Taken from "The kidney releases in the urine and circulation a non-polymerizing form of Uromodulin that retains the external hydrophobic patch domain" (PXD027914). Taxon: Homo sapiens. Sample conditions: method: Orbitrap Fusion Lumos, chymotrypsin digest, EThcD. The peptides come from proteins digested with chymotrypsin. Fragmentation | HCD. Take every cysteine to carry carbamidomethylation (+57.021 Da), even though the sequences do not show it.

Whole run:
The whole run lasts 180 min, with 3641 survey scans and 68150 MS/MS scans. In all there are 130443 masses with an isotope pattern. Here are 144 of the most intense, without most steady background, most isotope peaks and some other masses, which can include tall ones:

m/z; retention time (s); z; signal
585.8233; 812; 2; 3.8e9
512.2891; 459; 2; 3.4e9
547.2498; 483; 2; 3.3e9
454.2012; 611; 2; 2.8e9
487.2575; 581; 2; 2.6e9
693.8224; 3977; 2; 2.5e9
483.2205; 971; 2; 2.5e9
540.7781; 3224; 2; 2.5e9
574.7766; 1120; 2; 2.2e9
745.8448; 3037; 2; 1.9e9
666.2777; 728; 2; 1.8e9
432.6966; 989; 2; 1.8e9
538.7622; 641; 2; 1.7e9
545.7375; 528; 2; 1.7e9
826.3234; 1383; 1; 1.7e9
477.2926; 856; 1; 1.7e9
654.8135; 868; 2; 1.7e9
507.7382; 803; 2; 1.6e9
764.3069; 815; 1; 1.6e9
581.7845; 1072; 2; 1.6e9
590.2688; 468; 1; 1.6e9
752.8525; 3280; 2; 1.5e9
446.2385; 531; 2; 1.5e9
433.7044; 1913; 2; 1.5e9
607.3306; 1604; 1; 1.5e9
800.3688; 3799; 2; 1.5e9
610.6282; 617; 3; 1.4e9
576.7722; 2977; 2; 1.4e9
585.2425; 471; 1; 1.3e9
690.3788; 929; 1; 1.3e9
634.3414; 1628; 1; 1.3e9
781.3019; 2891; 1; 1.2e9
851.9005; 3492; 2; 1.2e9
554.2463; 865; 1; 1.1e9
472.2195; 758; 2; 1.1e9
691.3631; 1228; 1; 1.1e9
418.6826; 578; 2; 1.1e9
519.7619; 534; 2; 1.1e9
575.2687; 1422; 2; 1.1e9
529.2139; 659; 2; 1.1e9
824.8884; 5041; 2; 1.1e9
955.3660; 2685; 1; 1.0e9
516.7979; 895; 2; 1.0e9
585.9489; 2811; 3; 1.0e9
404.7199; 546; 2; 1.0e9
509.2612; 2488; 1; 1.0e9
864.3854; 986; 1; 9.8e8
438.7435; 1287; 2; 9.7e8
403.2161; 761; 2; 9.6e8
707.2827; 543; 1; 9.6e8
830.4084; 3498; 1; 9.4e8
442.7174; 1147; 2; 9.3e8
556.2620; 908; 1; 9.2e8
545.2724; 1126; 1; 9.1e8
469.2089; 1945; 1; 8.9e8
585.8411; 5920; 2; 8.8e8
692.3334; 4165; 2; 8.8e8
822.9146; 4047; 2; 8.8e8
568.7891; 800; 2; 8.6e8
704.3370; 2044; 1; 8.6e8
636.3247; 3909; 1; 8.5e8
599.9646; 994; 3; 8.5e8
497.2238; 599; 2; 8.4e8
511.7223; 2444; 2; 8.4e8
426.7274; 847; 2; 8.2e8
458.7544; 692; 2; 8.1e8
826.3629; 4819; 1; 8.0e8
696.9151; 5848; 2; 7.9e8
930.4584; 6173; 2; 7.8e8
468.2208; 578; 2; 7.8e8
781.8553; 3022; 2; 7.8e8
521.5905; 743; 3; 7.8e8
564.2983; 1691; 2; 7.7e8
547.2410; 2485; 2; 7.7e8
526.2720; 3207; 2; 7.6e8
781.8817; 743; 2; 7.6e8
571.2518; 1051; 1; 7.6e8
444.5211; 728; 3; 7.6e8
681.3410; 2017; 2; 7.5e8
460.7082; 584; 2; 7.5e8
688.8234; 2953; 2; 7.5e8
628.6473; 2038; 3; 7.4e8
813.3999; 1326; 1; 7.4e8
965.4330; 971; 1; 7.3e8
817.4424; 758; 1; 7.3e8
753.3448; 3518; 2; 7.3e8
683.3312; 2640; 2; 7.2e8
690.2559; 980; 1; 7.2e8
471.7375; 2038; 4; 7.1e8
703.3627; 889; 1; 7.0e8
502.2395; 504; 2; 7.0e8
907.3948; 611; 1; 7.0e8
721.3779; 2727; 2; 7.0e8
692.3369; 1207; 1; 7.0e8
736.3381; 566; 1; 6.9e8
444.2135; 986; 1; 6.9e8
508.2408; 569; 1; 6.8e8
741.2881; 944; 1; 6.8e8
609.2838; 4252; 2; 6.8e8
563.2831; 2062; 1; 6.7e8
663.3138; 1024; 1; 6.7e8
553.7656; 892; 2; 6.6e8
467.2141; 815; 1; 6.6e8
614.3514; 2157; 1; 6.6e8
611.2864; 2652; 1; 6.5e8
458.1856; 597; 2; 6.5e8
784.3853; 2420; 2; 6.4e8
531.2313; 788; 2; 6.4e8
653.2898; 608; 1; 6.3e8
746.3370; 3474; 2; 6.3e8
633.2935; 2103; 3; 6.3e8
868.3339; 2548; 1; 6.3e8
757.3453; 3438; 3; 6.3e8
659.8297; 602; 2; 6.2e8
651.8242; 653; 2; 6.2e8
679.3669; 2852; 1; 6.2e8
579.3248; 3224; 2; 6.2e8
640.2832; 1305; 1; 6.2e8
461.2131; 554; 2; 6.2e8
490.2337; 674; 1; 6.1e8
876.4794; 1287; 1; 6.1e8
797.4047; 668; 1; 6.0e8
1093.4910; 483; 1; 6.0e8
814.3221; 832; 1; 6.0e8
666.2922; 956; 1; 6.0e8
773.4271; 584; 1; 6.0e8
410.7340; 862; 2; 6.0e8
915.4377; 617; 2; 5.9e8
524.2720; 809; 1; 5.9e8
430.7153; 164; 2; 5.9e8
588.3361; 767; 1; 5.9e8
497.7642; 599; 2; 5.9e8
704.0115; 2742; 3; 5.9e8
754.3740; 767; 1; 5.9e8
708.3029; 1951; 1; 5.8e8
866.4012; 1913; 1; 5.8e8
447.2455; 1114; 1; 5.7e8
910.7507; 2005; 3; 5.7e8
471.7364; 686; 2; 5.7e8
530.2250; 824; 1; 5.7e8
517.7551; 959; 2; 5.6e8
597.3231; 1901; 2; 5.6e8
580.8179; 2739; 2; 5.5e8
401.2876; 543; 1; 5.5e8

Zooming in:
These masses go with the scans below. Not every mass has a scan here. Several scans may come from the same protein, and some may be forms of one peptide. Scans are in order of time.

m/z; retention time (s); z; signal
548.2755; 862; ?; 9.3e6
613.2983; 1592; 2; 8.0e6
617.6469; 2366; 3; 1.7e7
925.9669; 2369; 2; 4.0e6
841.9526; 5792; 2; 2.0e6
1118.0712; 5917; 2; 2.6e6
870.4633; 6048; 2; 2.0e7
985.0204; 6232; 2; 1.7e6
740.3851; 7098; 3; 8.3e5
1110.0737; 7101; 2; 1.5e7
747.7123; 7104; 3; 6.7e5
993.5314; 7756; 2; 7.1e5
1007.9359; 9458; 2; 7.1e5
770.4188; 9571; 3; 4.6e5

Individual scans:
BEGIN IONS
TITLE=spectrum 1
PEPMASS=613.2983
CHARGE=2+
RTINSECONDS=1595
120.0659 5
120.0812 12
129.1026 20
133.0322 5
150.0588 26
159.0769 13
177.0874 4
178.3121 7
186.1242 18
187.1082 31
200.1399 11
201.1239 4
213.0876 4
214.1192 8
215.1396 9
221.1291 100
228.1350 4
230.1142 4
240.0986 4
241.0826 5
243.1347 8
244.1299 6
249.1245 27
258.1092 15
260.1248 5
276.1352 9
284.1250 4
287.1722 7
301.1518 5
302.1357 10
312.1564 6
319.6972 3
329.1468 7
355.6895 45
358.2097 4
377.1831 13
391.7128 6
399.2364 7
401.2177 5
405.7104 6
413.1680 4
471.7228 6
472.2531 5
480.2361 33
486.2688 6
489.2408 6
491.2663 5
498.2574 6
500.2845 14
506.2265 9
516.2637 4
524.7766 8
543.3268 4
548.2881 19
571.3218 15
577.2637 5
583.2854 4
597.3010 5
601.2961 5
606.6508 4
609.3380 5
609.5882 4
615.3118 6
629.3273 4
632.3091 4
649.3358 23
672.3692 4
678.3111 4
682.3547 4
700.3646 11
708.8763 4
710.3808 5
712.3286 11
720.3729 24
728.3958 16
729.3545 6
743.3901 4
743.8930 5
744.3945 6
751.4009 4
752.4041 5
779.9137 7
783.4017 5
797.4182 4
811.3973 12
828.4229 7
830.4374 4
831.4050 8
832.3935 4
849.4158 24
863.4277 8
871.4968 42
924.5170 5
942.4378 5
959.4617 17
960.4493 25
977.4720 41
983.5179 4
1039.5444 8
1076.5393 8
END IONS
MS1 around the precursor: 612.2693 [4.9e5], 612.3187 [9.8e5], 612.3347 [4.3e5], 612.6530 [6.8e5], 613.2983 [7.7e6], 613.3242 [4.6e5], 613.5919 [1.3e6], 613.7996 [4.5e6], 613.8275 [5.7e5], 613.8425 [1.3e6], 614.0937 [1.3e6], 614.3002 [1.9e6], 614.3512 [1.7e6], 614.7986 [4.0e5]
Explained peaks:
| m/z | ion |
|---|---|
| 120.0812 | immonium F |
| 150.0588 | y1 |
| 159.0769 | TG internal |
| 186.1242 | GK internal |
| 214.1192 | NV internal |
| 221.1291 | a2 |
| 230.1142 | ATG internal |
| 240.0986 | QE-H2O internal |
| 249.1245 | b2 |
| 258.1092 | QE internal |
| 276.1352 | FQ internal |
| 284.1250 | EAT-H2O internal |
| 287.1722 | TGK internal |
| 302.1357 | EAT internal |
| 329.1468 | QEA internal |
| 358.2097 | ATGK internal |
| 377.1831 | b3 |
| 399.2364 | GKNV internal |
| 401.2177 | TGKN internal |
| 480.2361 | b9-H2O^2 |
| 489.2408 | b9^2 |
| 491.2663 | y4 |
| 506.2265 | b4 |
| 548.2881 | y5 |
| 577.2637 | b5 |
| 632.3091 | y6-NH3 |
| 649.3358 | y6 |
| 678.3111 | b6 |
| 720.3729 | y7 |
| 831.4050 | y8-H2O |
| 832.3935 | y8-NH3 |
| 849.4158 | y8 |
| 863.4277 | b8 |
| 959.4617 | b9-H2O |
| 960.4493 | b9-NH3 |
| 977.4720 | b9 |
| 1076.5393 | b10 |
Match: TFQEATGKNVM
Confidence: 99%

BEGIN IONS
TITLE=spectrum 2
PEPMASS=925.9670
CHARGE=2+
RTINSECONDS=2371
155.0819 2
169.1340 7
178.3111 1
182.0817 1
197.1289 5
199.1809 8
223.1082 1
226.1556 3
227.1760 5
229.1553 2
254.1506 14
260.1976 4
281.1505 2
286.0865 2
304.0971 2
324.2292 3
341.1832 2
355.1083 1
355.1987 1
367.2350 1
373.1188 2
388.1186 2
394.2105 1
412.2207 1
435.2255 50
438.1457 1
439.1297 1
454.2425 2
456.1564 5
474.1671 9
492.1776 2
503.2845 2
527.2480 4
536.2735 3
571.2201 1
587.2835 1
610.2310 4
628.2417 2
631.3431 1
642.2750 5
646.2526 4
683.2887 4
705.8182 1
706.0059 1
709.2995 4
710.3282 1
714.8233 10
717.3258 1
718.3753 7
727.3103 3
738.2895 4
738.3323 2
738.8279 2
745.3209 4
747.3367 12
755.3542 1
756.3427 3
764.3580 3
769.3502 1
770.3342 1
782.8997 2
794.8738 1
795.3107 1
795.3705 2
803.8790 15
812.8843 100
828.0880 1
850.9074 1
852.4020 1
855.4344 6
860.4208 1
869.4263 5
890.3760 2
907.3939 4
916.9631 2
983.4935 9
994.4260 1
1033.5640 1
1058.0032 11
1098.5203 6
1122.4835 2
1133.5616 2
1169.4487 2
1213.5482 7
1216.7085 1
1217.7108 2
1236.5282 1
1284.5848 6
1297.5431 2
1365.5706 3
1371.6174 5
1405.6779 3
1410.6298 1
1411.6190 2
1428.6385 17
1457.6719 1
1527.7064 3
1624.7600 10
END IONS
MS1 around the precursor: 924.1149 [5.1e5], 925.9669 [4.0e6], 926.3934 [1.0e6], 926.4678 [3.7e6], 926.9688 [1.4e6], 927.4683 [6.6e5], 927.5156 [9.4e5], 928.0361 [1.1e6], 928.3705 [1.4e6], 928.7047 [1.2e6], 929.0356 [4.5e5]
Explained peaks:
| m/z | ion |
|---|---|
| 169.1340 | PV-CO internal |
| 197.1289 | PV internal |
| 199.1809 | a2 |
| 227.1760 | b2 |
| 254.1506 | PVG internal |
| 260.1976 | y2 |
| 324.2292 | b3 |
| 341.1832 | PVGS internal |
| 367.2350 | LPVG internal |
| 412.2207 | PVGSA internal |
| 503.2845 | y4 |
| 527.2480 | PVGSAD internal |
| 631.3431 | y5 |
| 705.8182 | y14-H2O^2 |
| 714.8233 | y14^2 |
| 718.3753 | y6 |
| 755.3542 | y15-H2O^2 |
| 764.3580 | y15^2 |
| 803.8790 | y16-H2O^2 |
| 812.8843 | y16^2 |
| 855.4344 | y7 |
| 860.4208 | b17^2 |
| 869.4263 | y17^2 |
| 916.9631 | p-H2O^2 |
| 983.4935 | y9 |
| 1098.5203 | y10 |
| 1133.5616 | b12 |
| 1213.5482 | y11 |
| 1284.5848 | y12 |
| 1371.6174 | y13 |
| 1410.6298 | y14-H2O |
| 1411.6190 | y14-NH3 |
| 1428.6385 | y14 |
| 1527.7064 | y15 |
| 1624.7600 | y16 |
Match: LLPVGSADDGAHSQNEKL
Confidence: 99%

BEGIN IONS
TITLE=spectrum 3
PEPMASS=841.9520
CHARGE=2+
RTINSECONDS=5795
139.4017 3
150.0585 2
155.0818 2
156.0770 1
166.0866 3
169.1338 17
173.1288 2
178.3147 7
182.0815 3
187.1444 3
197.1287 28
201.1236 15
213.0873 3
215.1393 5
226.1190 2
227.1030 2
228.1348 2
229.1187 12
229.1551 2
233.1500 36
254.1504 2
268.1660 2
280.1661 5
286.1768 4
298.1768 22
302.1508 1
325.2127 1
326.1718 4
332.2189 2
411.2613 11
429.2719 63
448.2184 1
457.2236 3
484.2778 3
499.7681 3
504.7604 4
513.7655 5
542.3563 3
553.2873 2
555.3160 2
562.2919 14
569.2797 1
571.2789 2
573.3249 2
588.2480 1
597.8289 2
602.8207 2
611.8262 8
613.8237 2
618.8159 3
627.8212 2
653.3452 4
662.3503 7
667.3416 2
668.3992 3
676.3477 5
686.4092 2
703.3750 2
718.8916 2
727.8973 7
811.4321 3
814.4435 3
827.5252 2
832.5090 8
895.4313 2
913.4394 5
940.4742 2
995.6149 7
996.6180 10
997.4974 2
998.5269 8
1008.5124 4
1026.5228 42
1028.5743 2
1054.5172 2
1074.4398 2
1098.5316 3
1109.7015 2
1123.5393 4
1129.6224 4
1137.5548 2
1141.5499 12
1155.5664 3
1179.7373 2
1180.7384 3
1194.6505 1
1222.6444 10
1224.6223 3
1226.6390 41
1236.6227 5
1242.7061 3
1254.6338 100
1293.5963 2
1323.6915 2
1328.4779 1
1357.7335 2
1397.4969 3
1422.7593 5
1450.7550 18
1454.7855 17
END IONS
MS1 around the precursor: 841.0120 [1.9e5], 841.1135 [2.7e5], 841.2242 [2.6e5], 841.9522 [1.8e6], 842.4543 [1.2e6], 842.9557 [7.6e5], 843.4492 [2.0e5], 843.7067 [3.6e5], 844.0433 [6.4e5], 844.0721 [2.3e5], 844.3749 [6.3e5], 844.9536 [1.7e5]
Explained peaks:
| m/z | ion |
|---|---|
| 169.1338 | PV-CO internal |
| 197.1287 | PV internal |
| 201.1236 | a2 |
| 213.0873 | PD internal |
| 215.1393 | y2-H2O |
| 227.1030 | EP internal |
| 229.1187 | b2 |
| 233.1500 | y2 |
| 298.1768 | a3 |
| 326.1718 | b3 |
| 332.2189 | y3 |
| 411.2613 | y4-H2O |
| 429.2719 | y4 |
| 542.3563 | y5 |
| 571.2789 | b11^2 |
| 618.8159 | b12-H2O^2 |
| 627.8212 | b12^2 |
| 667.3416 | b13-H2O^2 |
| 668.3992 | y7-H2O |
| 676.3477 | b13^2 |
| 686.4092 | y7 |
| 718.8916 | y14-H2O^2 |
| 727.8973 | y14^2 |
| 811.4321 | b7 |
| 940.4742 | b8 |
| 997.4974 | b9 |
| 1026.5228 | a10 |
| 1028.5743 | y10 |
| 1054.5172 | b10 |
| 1123.5393 | b11-H2O |
| 1129.6224 | y11 |
| 1141.5499 | b11 |
| 1226.6390 | a12 |
| 1236.6227 | b12-H2O |
| 1242.7061 | y12 |
| 1254.6338 | b12 |
| 1357.7335 | y13 |
| 1422.7593 | a14 |
| 1450.7550 | b14 |
| 1454.7855 | y14 |
Match: VEPDLTREGGSIPVTL
Confidence: 99%

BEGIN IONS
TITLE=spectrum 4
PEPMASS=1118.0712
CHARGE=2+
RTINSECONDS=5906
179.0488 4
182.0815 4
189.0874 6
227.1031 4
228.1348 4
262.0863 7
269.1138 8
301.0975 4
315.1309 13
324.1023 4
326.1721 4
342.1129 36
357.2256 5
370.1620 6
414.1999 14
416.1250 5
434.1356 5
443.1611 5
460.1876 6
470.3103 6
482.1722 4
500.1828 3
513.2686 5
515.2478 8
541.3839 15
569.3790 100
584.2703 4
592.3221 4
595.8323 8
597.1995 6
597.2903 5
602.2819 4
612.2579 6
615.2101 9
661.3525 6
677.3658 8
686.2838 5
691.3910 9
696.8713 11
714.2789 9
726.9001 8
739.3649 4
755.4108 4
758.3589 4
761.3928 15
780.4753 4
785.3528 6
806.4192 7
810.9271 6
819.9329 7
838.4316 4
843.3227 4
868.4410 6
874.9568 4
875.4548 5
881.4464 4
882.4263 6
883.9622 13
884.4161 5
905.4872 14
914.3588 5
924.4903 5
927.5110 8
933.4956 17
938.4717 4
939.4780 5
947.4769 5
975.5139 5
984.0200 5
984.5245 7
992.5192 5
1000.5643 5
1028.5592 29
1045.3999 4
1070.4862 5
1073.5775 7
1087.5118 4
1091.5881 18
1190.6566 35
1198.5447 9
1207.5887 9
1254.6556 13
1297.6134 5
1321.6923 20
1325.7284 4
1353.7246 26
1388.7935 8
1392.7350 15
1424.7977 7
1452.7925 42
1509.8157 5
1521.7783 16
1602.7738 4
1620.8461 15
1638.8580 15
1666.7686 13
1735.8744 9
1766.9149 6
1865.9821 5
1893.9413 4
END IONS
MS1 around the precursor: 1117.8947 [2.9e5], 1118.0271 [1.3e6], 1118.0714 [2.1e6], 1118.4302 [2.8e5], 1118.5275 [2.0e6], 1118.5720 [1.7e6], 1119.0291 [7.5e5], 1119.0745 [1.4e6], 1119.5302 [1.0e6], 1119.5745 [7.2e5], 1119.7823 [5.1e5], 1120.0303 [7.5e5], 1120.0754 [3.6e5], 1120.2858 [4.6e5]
Explained peaks:
| m/z | ion |
|---|---|
| 182.0815 | y1 |
| 189.0874 | TS internal |
| 227.1031 | PE internal |
| 228.1348 | QV internal |
| 262.0863 | NM[+15.9949] internal |
| 269.1138 | y2 |
| 315.1309 | GEQ internal |
| 326.1721 | PEV internal |
| 357.2256 | b3 |
| 370.1620 | y3 |
| 414.1999 | VGEQ internal |
| 460.1876 | PNM[+15.9949]T internal |
| 470.3103 | b4 |
| 541.3839 | a5 |
| 569.3790 | b5 |
| 597.2903 | y5 |
| 677.3658 | b12^2 |
| 686.2838 | PNM[+15.9949]TPE internal |
| 726.9001 | b13^2 |
| 755.4108 | b14^2 |
| 780.4753 | b7 |
| 810.9271 | b15-H2O^2 |
| 819.9329 | b15^2 |
| 874.9568 | b16-H2O^2 |
| 875.4548 | b16-NH3^2 |
| 882.4263 | y8 |
| 883.9622 | b16^2 |
| 924.4903 | b17-H2O^2 |
| 927.5110 | b8 |
| 933.4956 | b17^2 |
| 975.5139 | b18-NH3^2 |
| 984.0200 | b18^2 |
| 984.5245 | b18^2+i |
| 1000.5643 | a9 |
| 1028.5592 | b9 |
| 1190.6566 | b11-CH4SO |
| 1207.5887 | y11 |
| 1254.6556 | b11 |
| 1325.7284 | a12 |
| 1353.7246 | b12 |
| 1388.7935 | b13-CH4SO |
| 1424.7977 | a13 |
| 1452.7925 | b13 |
| 1509.8157 | b14 |
| 1602.7738 | y15-CH4SO |
| 1620.8461 | b15-H2O |
| 1638.8580 | b15 |
| 1666.7686 | y15 |
| 1766.9149 | b16 |
| 1865.9821 | b17 |
Match: SIRLVPNM[+15.9949]TPEVVGEQVTSY
Confidence: 99%

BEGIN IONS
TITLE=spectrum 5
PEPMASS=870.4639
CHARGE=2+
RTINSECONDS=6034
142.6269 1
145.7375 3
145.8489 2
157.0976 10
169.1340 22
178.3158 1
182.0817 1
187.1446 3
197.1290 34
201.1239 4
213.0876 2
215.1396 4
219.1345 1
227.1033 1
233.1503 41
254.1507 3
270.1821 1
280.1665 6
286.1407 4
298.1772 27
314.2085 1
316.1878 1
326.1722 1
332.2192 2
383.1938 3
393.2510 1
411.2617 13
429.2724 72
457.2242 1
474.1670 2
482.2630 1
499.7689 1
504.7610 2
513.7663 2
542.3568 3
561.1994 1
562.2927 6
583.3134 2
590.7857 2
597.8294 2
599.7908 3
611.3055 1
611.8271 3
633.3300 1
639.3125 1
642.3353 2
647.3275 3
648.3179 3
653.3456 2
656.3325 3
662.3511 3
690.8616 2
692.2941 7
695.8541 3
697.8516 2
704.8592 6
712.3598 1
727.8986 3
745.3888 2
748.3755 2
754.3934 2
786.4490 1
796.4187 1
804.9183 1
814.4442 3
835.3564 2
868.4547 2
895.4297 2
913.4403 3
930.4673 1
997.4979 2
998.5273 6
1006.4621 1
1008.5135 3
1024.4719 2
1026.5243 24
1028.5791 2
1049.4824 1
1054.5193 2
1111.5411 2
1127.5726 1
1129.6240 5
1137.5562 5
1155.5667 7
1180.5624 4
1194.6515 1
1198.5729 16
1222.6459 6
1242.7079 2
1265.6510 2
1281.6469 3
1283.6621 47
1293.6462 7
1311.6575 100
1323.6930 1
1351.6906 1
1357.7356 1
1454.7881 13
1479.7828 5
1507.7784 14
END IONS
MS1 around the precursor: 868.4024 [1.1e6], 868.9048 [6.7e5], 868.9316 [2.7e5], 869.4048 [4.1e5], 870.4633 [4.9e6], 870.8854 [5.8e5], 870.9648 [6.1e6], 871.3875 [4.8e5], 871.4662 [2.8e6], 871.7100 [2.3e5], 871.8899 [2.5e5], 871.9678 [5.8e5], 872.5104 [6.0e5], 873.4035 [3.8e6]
Against scan 3, this peptide measures about 57.02 Da heavier. The peaks in common include scan 3's y4, y5, y10, y11, y12, y13, y14 and y14^2. Moved by the same mass: scan 3's b2 to 286.1407 (b3 here), b3 to 383.1938 (b4 here), b7 to 868.4547 (b8 here), b8 to 997.4979 (b9 here), b9 to 1054.5193 (b10 here).
Explained peaks:
| m/z | ion |
|---|---|
| 157.0976 | b2 |
| 169.1340 | PV-CO internal |
| 197.1290 | PV internal |
| 201.1239 | SI internal |
| 213.0876 | PD internal |
| 215.1396 | y2-H2O |
| 227.1033 | EP internal |
| 233.1503 | y2 |
| 280.1665 | SIP-H2O internal |
| 286.1407 | b3 |
| 298.1772 | SIP internal |
| 314.2085 | y3-H2O |
| 326.1722 | VEP internal |
| 332.2192 | y3 |
| 383.1938 | b4 |
| 411.2617 | y4-H2O |
| 429.2724 | y4 |
| 542.3568 | y5 |
| 583.3134 | a6 |
| 590.7857 | b12-H2O^2 |
| 599.7908 | b12^2 |
| 611.3055 | b6 |
| 647.3275 | b13-H2O^2 |
| 656.3325 | b13^2 |
| 695.8541 | b14-H2O^2 |
| 704.8592 | b14^2 |
| 712.3598 | b7 |
| 727.8986 | y14^2 |
| 745.3888 | b15-H2O^2 |
| 754.3934 | b15^2 |
| 804.9183 | b16^2 |
| 868.4547 | b8 |
| 997.4979 | b9 |
| 1026.5243 | a10 |
| 1028.5791 | y10 |
| 1054.5193 | b10 |
| 1111.5411 | b11 |
| 1129.6240 | y11 |
| 1180.5624 | b12-H2O |
| 1198.5729 | b12 |
| 1242.7079 | y12 |
| 1283.6621 | a13 |
| 1293.6462 | b13-H2O |
| 1311.6575 | b13 |
| 1357.7356 | y13 |
| 1454.7881 | y14 |
| 1479.7828 | a15 |
| 1507.7784 | b15 |
Match: GVEPDLTREGGSIPVTL
Confidence: 99%

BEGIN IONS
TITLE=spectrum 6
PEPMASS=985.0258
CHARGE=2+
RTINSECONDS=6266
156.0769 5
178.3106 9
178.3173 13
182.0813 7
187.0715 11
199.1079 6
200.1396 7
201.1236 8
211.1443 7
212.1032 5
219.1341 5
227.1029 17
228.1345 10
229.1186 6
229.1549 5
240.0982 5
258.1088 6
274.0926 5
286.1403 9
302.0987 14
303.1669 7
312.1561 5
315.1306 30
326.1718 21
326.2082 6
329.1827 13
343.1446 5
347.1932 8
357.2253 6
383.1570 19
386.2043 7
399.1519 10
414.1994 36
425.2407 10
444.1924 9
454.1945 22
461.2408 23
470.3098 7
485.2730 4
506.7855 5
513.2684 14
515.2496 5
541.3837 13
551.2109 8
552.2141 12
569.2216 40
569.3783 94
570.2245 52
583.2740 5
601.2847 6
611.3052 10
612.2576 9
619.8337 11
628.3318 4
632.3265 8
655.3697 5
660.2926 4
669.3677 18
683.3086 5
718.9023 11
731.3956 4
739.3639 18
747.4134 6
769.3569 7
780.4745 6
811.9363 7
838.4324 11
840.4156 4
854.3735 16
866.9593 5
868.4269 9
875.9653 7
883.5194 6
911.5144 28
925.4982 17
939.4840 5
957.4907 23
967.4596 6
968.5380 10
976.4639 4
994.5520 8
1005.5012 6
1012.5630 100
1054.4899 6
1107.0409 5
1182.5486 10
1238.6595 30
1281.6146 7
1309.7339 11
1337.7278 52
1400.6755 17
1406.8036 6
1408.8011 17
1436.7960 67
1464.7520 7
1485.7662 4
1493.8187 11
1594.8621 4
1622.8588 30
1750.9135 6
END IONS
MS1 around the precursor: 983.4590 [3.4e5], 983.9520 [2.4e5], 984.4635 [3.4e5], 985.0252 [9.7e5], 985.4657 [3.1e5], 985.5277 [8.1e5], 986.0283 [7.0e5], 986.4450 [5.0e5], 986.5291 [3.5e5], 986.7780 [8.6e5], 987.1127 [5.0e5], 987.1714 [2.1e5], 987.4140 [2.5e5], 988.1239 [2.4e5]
Against scan 4, the neutral mass is about 266.09 Da lighter. The peaks in common include that scan's b3, b4, b5 and b7. Moved by the same mass: scan 4's y15 to 1400.6755 (y13 here).
Explained peaks:
| m/z | ion |
|---|---|
| 187.0715 | GE internal |
| 199.1079 | TP internal |
| 200.1396 | QV-CO internal |
| 201.1236 | b2 |
| 212.1032 | PN internal |
| 219.1341 | y2 |
| 227.1029 | PE internal |
| 228.1345 | QV internal |
| 229.1186 | EV internal |
| 240.0982 | EQ-H2O internal |
| 258.1088 | EQ internal |
| 286.1403 | VGE internal |
| 315.1306 | GEQ internal |
| 326.1718 | PEV internal |
| 329.1827 | y3-H2O |
| 343.1446 | PNM internal |
| 347.1932 | y3 |
| 357.2253 | b3 |
| 414.1994 | VGEQ internal |
| 425.2407 | PEVV internal |
| 444.1924 | PNMT internal |
| 470.3098 | b4 |
| 506.7855 | b9^2 |
| 515.2496 | y5-H2O |
| 541.3837 | a5 |
| 569.3783 | b5 |
| 611.3052 | PEVVGE internal |
| 619.8337 | b11^2 |
| 632.3265 | y6 |
| 669.3677 | b12^2 |
| 718.9023 | b13^2 |
| 731.3956 | y7 |
| 747.4134 | b14^2 |
| 780.4745 | b7 |
| 811.9363 | b15^2 |
| 866.9593 | b16-H2O^2 |
| 875.9653 | b16^2 |
| 883.5194 | a8 |
| 911.5144 | b8 |
| 925.4982 | b17^2 |
| 939.4840 | y9-H2O |
| 957.4907 | y9 |
| 994.5520 | b9-H2O |
| 1012.5630 | b9 |
| 1238.6595 | b11 |
| 1309.7339 | a12 |
| 1337.7278 | b12 |
| 1400.6755 | y13 |
| 1408.8011 | a13 |
| 1436.7960 | b13 |
| 1493.8187 | b14 |
| 1594.8621 | a15 |
| 1622.8588 | b15 |
| 1750.9135 | b16 |
Match: SIRLVPNMTPEVVGEQVT
Confidence: 99%

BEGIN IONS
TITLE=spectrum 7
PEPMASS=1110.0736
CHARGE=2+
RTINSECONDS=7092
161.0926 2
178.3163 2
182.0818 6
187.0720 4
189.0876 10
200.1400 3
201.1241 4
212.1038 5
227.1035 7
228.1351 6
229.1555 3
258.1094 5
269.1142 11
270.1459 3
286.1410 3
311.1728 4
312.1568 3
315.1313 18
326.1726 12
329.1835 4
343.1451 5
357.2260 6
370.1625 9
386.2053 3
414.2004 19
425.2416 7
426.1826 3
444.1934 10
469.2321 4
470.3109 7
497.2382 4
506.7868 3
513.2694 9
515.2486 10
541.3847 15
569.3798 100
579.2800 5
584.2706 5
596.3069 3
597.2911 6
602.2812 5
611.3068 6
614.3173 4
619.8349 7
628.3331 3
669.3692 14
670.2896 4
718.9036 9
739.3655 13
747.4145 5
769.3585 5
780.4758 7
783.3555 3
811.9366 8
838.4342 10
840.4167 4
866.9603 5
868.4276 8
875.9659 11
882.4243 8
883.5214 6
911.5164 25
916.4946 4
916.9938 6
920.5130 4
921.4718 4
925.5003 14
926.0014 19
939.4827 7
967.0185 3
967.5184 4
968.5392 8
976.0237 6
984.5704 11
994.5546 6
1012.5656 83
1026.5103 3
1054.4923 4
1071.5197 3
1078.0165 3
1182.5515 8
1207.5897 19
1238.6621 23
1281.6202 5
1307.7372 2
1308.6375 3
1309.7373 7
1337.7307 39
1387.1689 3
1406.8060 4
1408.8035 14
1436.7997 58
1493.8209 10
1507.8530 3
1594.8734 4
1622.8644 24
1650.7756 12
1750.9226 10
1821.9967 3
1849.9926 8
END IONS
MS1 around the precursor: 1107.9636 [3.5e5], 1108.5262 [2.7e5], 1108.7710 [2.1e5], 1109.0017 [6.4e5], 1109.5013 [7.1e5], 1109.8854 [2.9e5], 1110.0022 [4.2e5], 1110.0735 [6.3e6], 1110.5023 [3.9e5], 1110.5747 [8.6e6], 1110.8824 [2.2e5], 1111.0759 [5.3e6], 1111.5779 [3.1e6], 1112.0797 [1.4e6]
Compared with scan 4, this peptide measures about 16.00 Da lighter. Shared peaks include scan 4's b5, b7, y1, y2, y3, y5, y8 and y11. Moved by the same mass, divided by the ion's charge: scan 4's b8 to 911.5164, b9 to 1012.5656, b11 to 1238.6621, b12 to 1337.7307, b12^2 to 669.3692.
Explained peaks:
| m/z | ion |
|---|---|
| 161.0926 | TS-CO internal |
| 182.0818 | y1 |
| 187.0720 | GE internal |
| 189.0876 | TS internal |
| 200.1400 | QV-CO internal |
| 201.1241 | b2 |
| 212.1038 | PN internal |
| 227.1035 | PE internal |
| 228.1351 | QV internal |
| 258.1094 | EQ internal |
| 269.1142 | y2 |
| 286.1410 | VGE internal |
| 311.1728 | VPN internal |
| 315.1313 | GEQ internal |
| 326.1726 | PEV internal |
| 329.1835 | QVT internal |
| 343.1451 | PNM internal |
| 357.2260 | b3 |
| 370.1625 | y3 |
| 414.2004 | VGEQ internal |
| 425.2416 | PEVV internal |
| 444.1934 | PNMT internal |
| 469.2321 | y4 |
| 470.3109 | b4 |
| 541.3847 | a5 |
| 569.3798 | b5 |
| 579.2800 | y5-H2O |
| 597.2911 | y5 |
| 611.3068 | PEVVGE internal |
| 619.8349 | b11^2 |
| 669.3692 | b12^2 |
| 670.2896 | PNMTPE internal |
| 718.9036 | b13^2 |
| 747.4145 | b14^2 |
| 780.4758 | b7 |
| 783.3555 | y7 |
| 811.9366 | b15^2 |
| 866.9603 | b16-H2O^2 |
| 875.9659 | b16^2 |
| 882.4243 | y8 |
| 883.5214 | a8 |
| 911.5164 | b8 |
| 916.4946 | b17-H2O^2 |
| 916.9938 | b17-NH3^2 |
| 925.5003 | b17^2 |
| 926.0014 | b17^2+i |
| 967.0185 | b18-H2O^2 |
| 967.5184 | b18-NH3^2 |
| 976.0237 | b18^2 |
| 984.5704 | a9 |
| 994.5546 | b9-H2O |
| 1012.5656 | b9 |
| 1207.5897 | y11 |
| 1238.6621 | b11 |
| 1308.6375 | y12 |
| 1309.7373 | a12 |
| 1337.7307 | b12 |
| 1408.8035 | a13 |
| 1436.7997 | b13 |
| 1493.8209 | b14 |
| 1594.8734 | a15 |
| 1622.8644 | b15 |
| 1650.7756 | y15 |
| 1750.9226 | b16 |
| 1821.9967 | a17 |
| 1849.9926 | b17 |
Match: SIRLVPNMTPEVVGEQVTSY
Confidence: 99%

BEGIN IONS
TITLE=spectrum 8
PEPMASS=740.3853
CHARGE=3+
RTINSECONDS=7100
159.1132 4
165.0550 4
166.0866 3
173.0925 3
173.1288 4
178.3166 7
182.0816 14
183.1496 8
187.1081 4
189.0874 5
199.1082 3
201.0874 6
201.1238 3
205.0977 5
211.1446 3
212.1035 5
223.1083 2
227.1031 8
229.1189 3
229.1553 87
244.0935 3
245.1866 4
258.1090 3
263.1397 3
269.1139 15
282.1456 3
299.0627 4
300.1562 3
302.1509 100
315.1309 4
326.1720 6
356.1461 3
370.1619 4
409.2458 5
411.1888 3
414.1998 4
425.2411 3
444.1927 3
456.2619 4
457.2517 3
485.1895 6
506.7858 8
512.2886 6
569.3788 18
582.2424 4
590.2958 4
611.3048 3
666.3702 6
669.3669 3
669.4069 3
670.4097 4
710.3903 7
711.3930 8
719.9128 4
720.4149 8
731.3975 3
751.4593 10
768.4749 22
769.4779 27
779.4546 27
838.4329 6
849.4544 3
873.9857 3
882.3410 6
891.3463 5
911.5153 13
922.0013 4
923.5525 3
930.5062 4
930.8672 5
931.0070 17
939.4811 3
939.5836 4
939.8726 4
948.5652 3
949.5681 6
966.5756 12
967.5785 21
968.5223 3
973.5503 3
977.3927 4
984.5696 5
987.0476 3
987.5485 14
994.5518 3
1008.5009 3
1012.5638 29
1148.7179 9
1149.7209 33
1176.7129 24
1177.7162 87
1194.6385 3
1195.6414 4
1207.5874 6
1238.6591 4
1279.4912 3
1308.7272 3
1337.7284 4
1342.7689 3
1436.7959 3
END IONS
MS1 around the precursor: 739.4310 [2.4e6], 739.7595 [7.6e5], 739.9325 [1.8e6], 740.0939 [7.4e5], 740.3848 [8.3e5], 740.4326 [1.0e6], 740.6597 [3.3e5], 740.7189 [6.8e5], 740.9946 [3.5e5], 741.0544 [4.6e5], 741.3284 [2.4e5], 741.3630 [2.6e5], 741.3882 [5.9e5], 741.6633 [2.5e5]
Same neutral mass as scan 7, at another charge and at about the same time. The peaks in common include that scan's b11, b12, b12^2, b13, y1, y2, y3 and y11.
Explained peaks:
| m/z | ion |
|---|---|
| 173.1288 | a2 |
| 182.0816 | y1 |
| 201.1238 | b2 |
| 269.1139 | y2 |
| 370.1619 | y3 |
| 456.2619 | b8^2 |
| 506.7858 | b9^2 |
| 569.3788 | b5 |
| 669.3669 | b12^2 |
| 710.3903 | b13-NH3^2 |
| 911.5153 | b8 |
| 984.5696 | a9 |
| 994.5518 | b9-H2O |
| 1012.5638 | b9 |
| 1207.5874 | y11 |
| 1238.6591 | b11 |
| 1337.7284 | b12 |
| 1436.7959 | b13 |
Match: SIRLVPNMTPEVVGEQVTSY
Confidence: 99%

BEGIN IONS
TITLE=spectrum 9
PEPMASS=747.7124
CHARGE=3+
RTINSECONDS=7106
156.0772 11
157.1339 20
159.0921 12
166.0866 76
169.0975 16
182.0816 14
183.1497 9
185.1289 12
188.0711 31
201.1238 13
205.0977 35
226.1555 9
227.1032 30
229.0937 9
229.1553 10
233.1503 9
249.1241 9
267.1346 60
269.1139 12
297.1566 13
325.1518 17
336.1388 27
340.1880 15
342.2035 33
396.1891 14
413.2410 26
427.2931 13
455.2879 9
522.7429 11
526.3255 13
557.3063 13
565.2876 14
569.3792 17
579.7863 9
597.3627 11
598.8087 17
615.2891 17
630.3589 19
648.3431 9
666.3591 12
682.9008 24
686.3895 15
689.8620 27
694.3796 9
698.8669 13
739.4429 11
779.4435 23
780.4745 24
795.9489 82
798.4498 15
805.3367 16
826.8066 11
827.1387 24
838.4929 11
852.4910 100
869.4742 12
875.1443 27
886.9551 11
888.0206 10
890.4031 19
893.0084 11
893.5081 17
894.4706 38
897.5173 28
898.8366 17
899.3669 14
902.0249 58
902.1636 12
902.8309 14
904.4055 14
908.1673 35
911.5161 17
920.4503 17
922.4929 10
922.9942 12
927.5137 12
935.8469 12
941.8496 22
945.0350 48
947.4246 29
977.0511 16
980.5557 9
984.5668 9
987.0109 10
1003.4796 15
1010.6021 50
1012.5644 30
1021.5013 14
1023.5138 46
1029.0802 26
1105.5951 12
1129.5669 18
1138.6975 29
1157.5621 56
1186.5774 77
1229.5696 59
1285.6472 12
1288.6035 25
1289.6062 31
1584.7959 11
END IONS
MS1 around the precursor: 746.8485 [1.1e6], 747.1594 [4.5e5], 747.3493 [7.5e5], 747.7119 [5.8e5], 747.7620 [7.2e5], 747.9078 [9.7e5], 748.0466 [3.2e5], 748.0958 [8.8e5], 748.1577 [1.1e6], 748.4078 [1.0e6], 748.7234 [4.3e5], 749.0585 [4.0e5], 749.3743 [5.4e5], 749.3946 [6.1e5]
Explained peaks:
| m/z | ion |
|---|---|
| 182.0816 | y1 |
| 201.1238 | b2 |
| 269.1139 | y2 |
| 569.3792 | b5 |
| 780.4745 | b7 |
| 805.3367 | y7 |
| 886.9551 | b16^2 |
| 893.5081 | b8-H2O |
| 904.4055 | y8 |
| 911.5161 | b8 |
| 984.5668 | a9 |
| 987.0109 | b18^2 |
| 1003.4796 | y9 |
| 1012.5644 | b9 |
| 1229.5696 | y11 |
Match: SIRLVPNMTPEVVGEQVTSY + a sodium ion in place of a proton (+21.982 Da) (site open)
Confidence: 40%

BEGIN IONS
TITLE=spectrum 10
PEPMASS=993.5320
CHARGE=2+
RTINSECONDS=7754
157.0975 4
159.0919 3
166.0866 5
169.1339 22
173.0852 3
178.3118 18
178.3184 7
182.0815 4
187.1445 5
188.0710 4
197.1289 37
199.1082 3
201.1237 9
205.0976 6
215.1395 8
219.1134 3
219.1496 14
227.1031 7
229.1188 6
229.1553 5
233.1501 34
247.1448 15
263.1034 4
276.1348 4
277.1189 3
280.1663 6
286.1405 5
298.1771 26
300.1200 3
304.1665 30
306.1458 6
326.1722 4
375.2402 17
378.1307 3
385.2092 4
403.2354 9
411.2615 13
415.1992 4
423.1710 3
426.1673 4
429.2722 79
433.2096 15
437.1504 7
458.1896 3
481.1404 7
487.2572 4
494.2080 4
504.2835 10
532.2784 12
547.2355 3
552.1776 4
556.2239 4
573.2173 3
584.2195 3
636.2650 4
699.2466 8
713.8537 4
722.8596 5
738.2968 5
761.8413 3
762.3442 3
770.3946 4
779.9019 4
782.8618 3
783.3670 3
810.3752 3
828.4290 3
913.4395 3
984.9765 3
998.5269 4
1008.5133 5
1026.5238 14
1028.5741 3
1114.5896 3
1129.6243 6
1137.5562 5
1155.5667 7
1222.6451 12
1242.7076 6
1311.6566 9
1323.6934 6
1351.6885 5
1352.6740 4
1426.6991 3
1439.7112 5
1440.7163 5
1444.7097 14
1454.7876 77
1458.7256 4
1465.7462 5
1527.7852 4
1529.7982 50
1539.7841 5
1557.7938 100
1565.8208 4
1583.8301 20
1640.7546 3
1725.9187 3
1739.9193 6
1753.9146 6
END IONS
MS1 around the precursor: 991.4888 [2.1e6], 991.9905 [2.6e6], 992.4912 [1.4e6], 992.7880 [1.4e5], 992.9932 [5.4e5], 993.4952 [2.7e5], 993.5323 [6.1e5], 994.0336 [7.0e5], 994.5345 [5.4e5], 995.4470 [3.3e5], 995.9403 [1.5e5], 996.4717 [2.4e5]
Compared with scan 5, the neutral mass is about 246.14 Da heavier. The peaks in common include that scan's y2, y4, y10, y11, y12 and y14. Shifted by that mass, divided by the ion's charge: that scan's b2 to 403.2354 (b4 here), b3 to 532.2784 (b5 here), b8 to 1114.5896 (b10 here), b12 to 1444.7097 (b14 here), b12^2 to 722.8596 (b14^2 here).
Explained peaks:
| m/z | ion |
|---|---|
| 157.0975 | GV internal |
| 169.1339 | PV-CO internal |
| 197.1289 | PV internal |
| 199.1082 | EP-CO internal |
| 201.1237 | SI internal |
| 205.0976 | FG internal |
| 215.1395 | y2-H2O |
| 219.1496 | a2 |
| 227.1031 | EP internal |
| 229.1188 | VE internal |
| 233.1501 | y2 |
| 247.1448 | b2 |
| 280.1663 | SIP-H2O internal |
| 286.1405 | GVE internal |
| 298.1771 | SIP internal |
| 304.1665 | b3 |
| 326.1722 | VEP internal |
| 375.2402 | a4 |
| 403.2354 | b4 |
| 411.2615 | y4-H2O |
| 429.2722 | y4 |
| 433.2096 | FGVE internal |
| 504.2835 | a5 |
| 532.2784 | b5 |
| 713.8537 | b14-H2O^2 |
| 722.8596 | b14^2 |
| 770.3946 | b15-H2O^2 |
| 1028.5741 | y10 |
| 1114.5896 | b10 |
| 1129.6243 | y11 |
| 1242.7076 | y12 |
| 1426.6991 | b14-H2O |
| 1444.7097 | b14 |
| 1454.7876 | y14 |
| 1529.7982 | a15 |
| 1539.7841 | b15-H2O |
| 1557.7938 | b15 |
| 1565.8208 | y15-H2O |
| 1583.8301 | y15 |
| 1725.9187 | a17 |
| 1739.9193 | y17 |
| 1753.9146 | b17 |
Match: VFGVEPDLTREGGSIPVTL
Confidence: 99%

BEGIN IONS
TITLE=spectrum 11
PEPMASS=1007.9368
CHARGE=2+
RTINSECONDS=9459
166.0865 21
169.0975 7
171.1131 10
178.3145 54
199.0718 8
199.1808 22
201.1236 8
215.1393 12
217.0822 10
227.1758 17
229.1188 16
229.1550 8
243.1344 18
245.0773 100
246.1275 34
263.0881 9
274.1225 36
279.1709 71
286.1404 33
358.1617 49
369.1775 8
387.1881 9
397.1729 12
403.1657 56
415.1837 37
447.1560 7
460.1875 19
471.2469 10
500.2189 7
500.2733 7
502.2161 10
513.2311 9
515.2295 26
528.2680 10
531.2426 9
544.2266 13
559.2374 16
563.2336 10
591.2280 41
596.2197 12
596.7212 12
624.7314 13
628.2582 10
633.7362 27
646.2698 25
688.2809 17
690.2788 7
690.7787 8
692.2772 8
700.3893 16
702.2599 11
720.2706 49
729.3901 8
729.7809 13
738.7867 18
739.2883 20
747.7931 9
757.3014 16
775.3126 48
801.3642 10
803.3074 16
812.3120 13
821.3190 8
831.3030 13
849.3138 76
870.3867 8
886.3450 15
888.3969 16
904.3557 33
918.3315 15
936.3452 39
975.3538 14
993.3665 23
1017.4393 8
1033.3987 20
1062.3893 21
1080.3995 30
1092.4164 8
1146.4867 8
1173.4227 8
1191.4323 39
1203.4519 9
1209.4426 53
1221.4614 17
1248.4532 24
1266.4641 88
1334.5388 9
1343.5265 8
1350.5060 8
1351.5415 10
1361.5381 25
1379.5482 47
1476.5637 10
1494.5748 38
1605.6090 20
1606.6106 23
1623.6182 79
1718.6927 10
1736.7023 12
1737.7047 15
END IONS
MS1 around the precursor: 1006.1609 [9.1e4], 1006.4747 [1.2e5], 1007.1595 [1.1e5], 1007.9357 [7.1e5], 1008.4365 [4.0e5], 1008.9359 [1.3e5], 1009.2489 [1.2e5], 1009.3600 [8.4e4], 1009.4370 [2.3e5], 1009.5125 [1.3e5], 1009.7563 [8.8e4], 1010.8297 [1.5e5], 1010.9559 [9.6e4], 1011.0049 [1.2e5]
Explained peaks:
| m/z | ion |
|---|---|
| 166.0865 | y1 |
| 171.1131 | GL internal |
| 199.0718 | ES-H2O internal |
| 199.1808 | LI-CO internal |
| 201.1236 | LD-CO internal |
| 215.1393 | LE-CO internal |
| 217.0822 | ES internal |
| 227.1758 | LI internal |
| 229.1188 | LD internal |
| 243.1344 | LE internal |
| 245.0773 | DE internal |
| 246.1275 | a2 |
| 274.1225 | b2 |
| 279.1709 | y2 |
| 286.1404 | GLD internal |
| 358.1617 | LDE internal |
| 387.1881 | SEGL internal |
| 403.1657 | b3 |
| 415.1837 | EGLD internal |
| 447.1560 | EGME internal |
| 460.1875 | b4 |
| 471.2469 | LDEL internal |
| 563.2336 | a5 |
| 591.2280 | b5 |
| 692.2772 | a6 |
| 702.2599 | b6-H2O |
| 720.2706 | b6 |
| 821.3190 | a7 |
| 831.3030 | b7-H2O |
| 849.3138 | b7 |
| 918.3315 | b8-H2O |
| 936.3452 | b8 |
| 975.3538 | b9-H2O |
| 993.3665 | b9 |
| 1062.3893 | b10-H2O |
| 1080.3995 | b10 |
| 1191.4323 | b11-H2O |
| 1209.4426 | b11 |
| 1248.4532 | b12-H2O |
| 1266.4641 | b12 |
| 1361.5381 | b13-H2O |
| 1379.5482 | b13 |
| 1476.5637 | b14-H2O |
| 1494.5748 | b14 |
| 1605.6090 | b15-H2O |
| 1606.6106 | b15-H2O+i |
| 1623.6182 | b15 |
| 1718.6927 | b16-H2O |
| 1736.7023 | b16 |
| 1737.7047 | b16+i |
Match: CLEGMEESGSEGLDELIF
Confidence: 99%

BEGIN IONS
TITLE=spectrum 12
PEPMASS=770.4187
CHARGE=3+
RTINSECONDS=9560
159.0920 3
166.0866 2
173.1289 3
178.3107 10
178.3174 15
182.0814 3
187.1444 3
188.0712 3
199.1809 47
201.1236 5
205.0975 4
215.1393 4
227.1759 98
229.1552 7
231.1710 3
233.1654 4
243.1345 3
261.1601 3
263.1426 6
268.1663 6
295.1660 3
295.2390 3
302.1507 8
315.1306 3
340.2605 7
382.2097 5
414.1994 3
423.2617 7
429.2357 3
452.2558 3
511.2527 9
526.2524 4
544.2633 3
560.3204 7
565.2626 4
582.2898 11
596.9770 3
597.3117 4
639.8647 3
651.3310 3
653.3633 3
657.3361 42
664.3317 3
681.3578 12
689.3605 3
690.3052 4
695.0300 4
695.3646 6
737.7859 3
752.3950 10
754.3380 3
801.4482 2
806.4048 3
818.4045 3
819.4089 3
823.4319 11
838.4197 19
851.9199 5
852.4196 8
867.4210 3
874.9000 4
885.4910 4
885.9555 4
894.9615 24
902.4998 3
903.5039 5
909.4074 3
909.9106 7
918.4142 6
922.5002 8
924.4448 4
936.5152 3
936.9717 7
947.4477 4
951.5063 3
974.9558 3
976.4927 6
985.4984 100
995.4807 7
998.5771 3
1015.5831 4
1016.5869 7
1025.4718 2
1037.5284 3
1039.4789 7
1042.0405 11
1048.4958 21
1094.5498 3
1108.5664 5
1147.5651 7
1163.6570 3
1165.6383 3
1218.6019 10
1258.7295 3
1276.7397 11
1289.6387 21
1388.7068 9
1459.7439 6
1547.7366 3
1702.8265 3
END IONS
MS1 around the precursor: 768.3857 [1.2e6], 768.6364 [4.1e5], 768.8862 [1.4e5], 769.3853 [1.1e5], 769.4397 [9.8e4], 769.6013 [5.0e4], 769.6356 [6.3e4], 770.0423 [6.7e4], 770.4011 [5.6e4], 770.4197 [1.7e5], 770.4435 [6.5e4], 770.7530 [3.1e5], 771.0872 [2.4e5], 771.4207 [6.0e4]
Explained peaks:
| m/z | ion |
|---|---|
| 173.1289 | VT-CO internal |
| 182.0814 | y1 |
| 199.1809 | a2 |
| 201.1236 | VT internal |
| 227.1759 | b2 |
| 268.1663 | IPG internal |
| 295.1660 | y2 |
| 315.1306 | NEA internal |
| 340.2605 | b3 |
| 382.2097 | PGIN internal |
| 414.1994 | GINE internal |
| 423.2617 | y3 |
| 511.2527 | PGINE internal |
| 560.3204 | y4 |
| 582.2898 | PGINEA internal |
| 657.3361 | y18^3 |
| 689.3605 | y5 |
| 695.0300 | y19^3 |
| 695.3646 | y19^3+i |
| 818.4045 | y6 |
| 851.9199 | y15^2 |
| 852.4196 | y15^2+i |
| 936.9717 | y17^2 |
| 947.4477 | y7 |
| 976.4927 | y18-H2O^2 |
| 985.4984 | y18^2 |
| 1042.0405 | y19^2 |
| 1048.4958 | y8 |
| 1147.5651 | y9 |
| 1218.6019 | y10 |
| 1289.6387 | y11 |
| 1388.7068 | y12 |
| 1459.7439 | y13 |
| 1702.8265 | y15 |
Match: ILIPGINEAVAAVTEEEHKLY
Confidence: 99%

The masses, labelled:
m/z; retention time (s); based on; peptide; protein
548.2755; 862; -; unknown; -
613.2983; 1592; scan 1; TFQEATGKNVM; CNDP2
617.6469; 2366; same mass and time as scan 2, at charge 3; LLPVGSADDGAHSQNEKL; CNDP2
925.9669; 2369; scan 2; LLPVGSADDGAHSQNEKL; CNDP2
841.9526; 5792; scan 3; VEPDLTREGGSIPVTL; CNDP2
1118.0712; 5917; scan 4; SIRLVPNM[+15.9949]TPEVVGEQVTSY; CNDP2
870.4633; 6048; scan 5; GVEPDLTREGGSIPVTL; CNDP2
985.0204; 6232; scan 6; SIRLVPNMTPEVVGEQVT; CNDP2
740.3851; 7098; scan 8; SIRLVPNMTPEVVGEQVTSY; CNDP2
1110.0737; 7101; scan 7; SIRLVPNMTPEVVGEQVTSY; CNDP2
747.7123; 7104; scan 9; SIRLVPNMTPEVVGEQVTSY, carrying a sodium ion in place of a proton (+21.982 Da) at an undetermined site (only a guess); CNDP2, if the peptide is right
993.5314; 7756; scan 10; VFGVEPDLTREGGSIPVTL; CNDP2
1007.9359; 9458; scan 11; CLEGMEESGSEGLDELIF; CNDP2
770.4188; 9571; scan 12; ILIPGINEAVAAVTEEEHKLY; CNDP2

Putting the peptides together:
- Scans 1, 2, 3, 4, 5, 6, 7, 8, 10, 11 and 12: 9 peptides of Cytosolic non-specific dipeptidase (CNDP2, Q96KP4). These scans cover residues 161-178, 257-277, 341-360 and 404-451 of its 475 residues. Scan 9 may belong here too.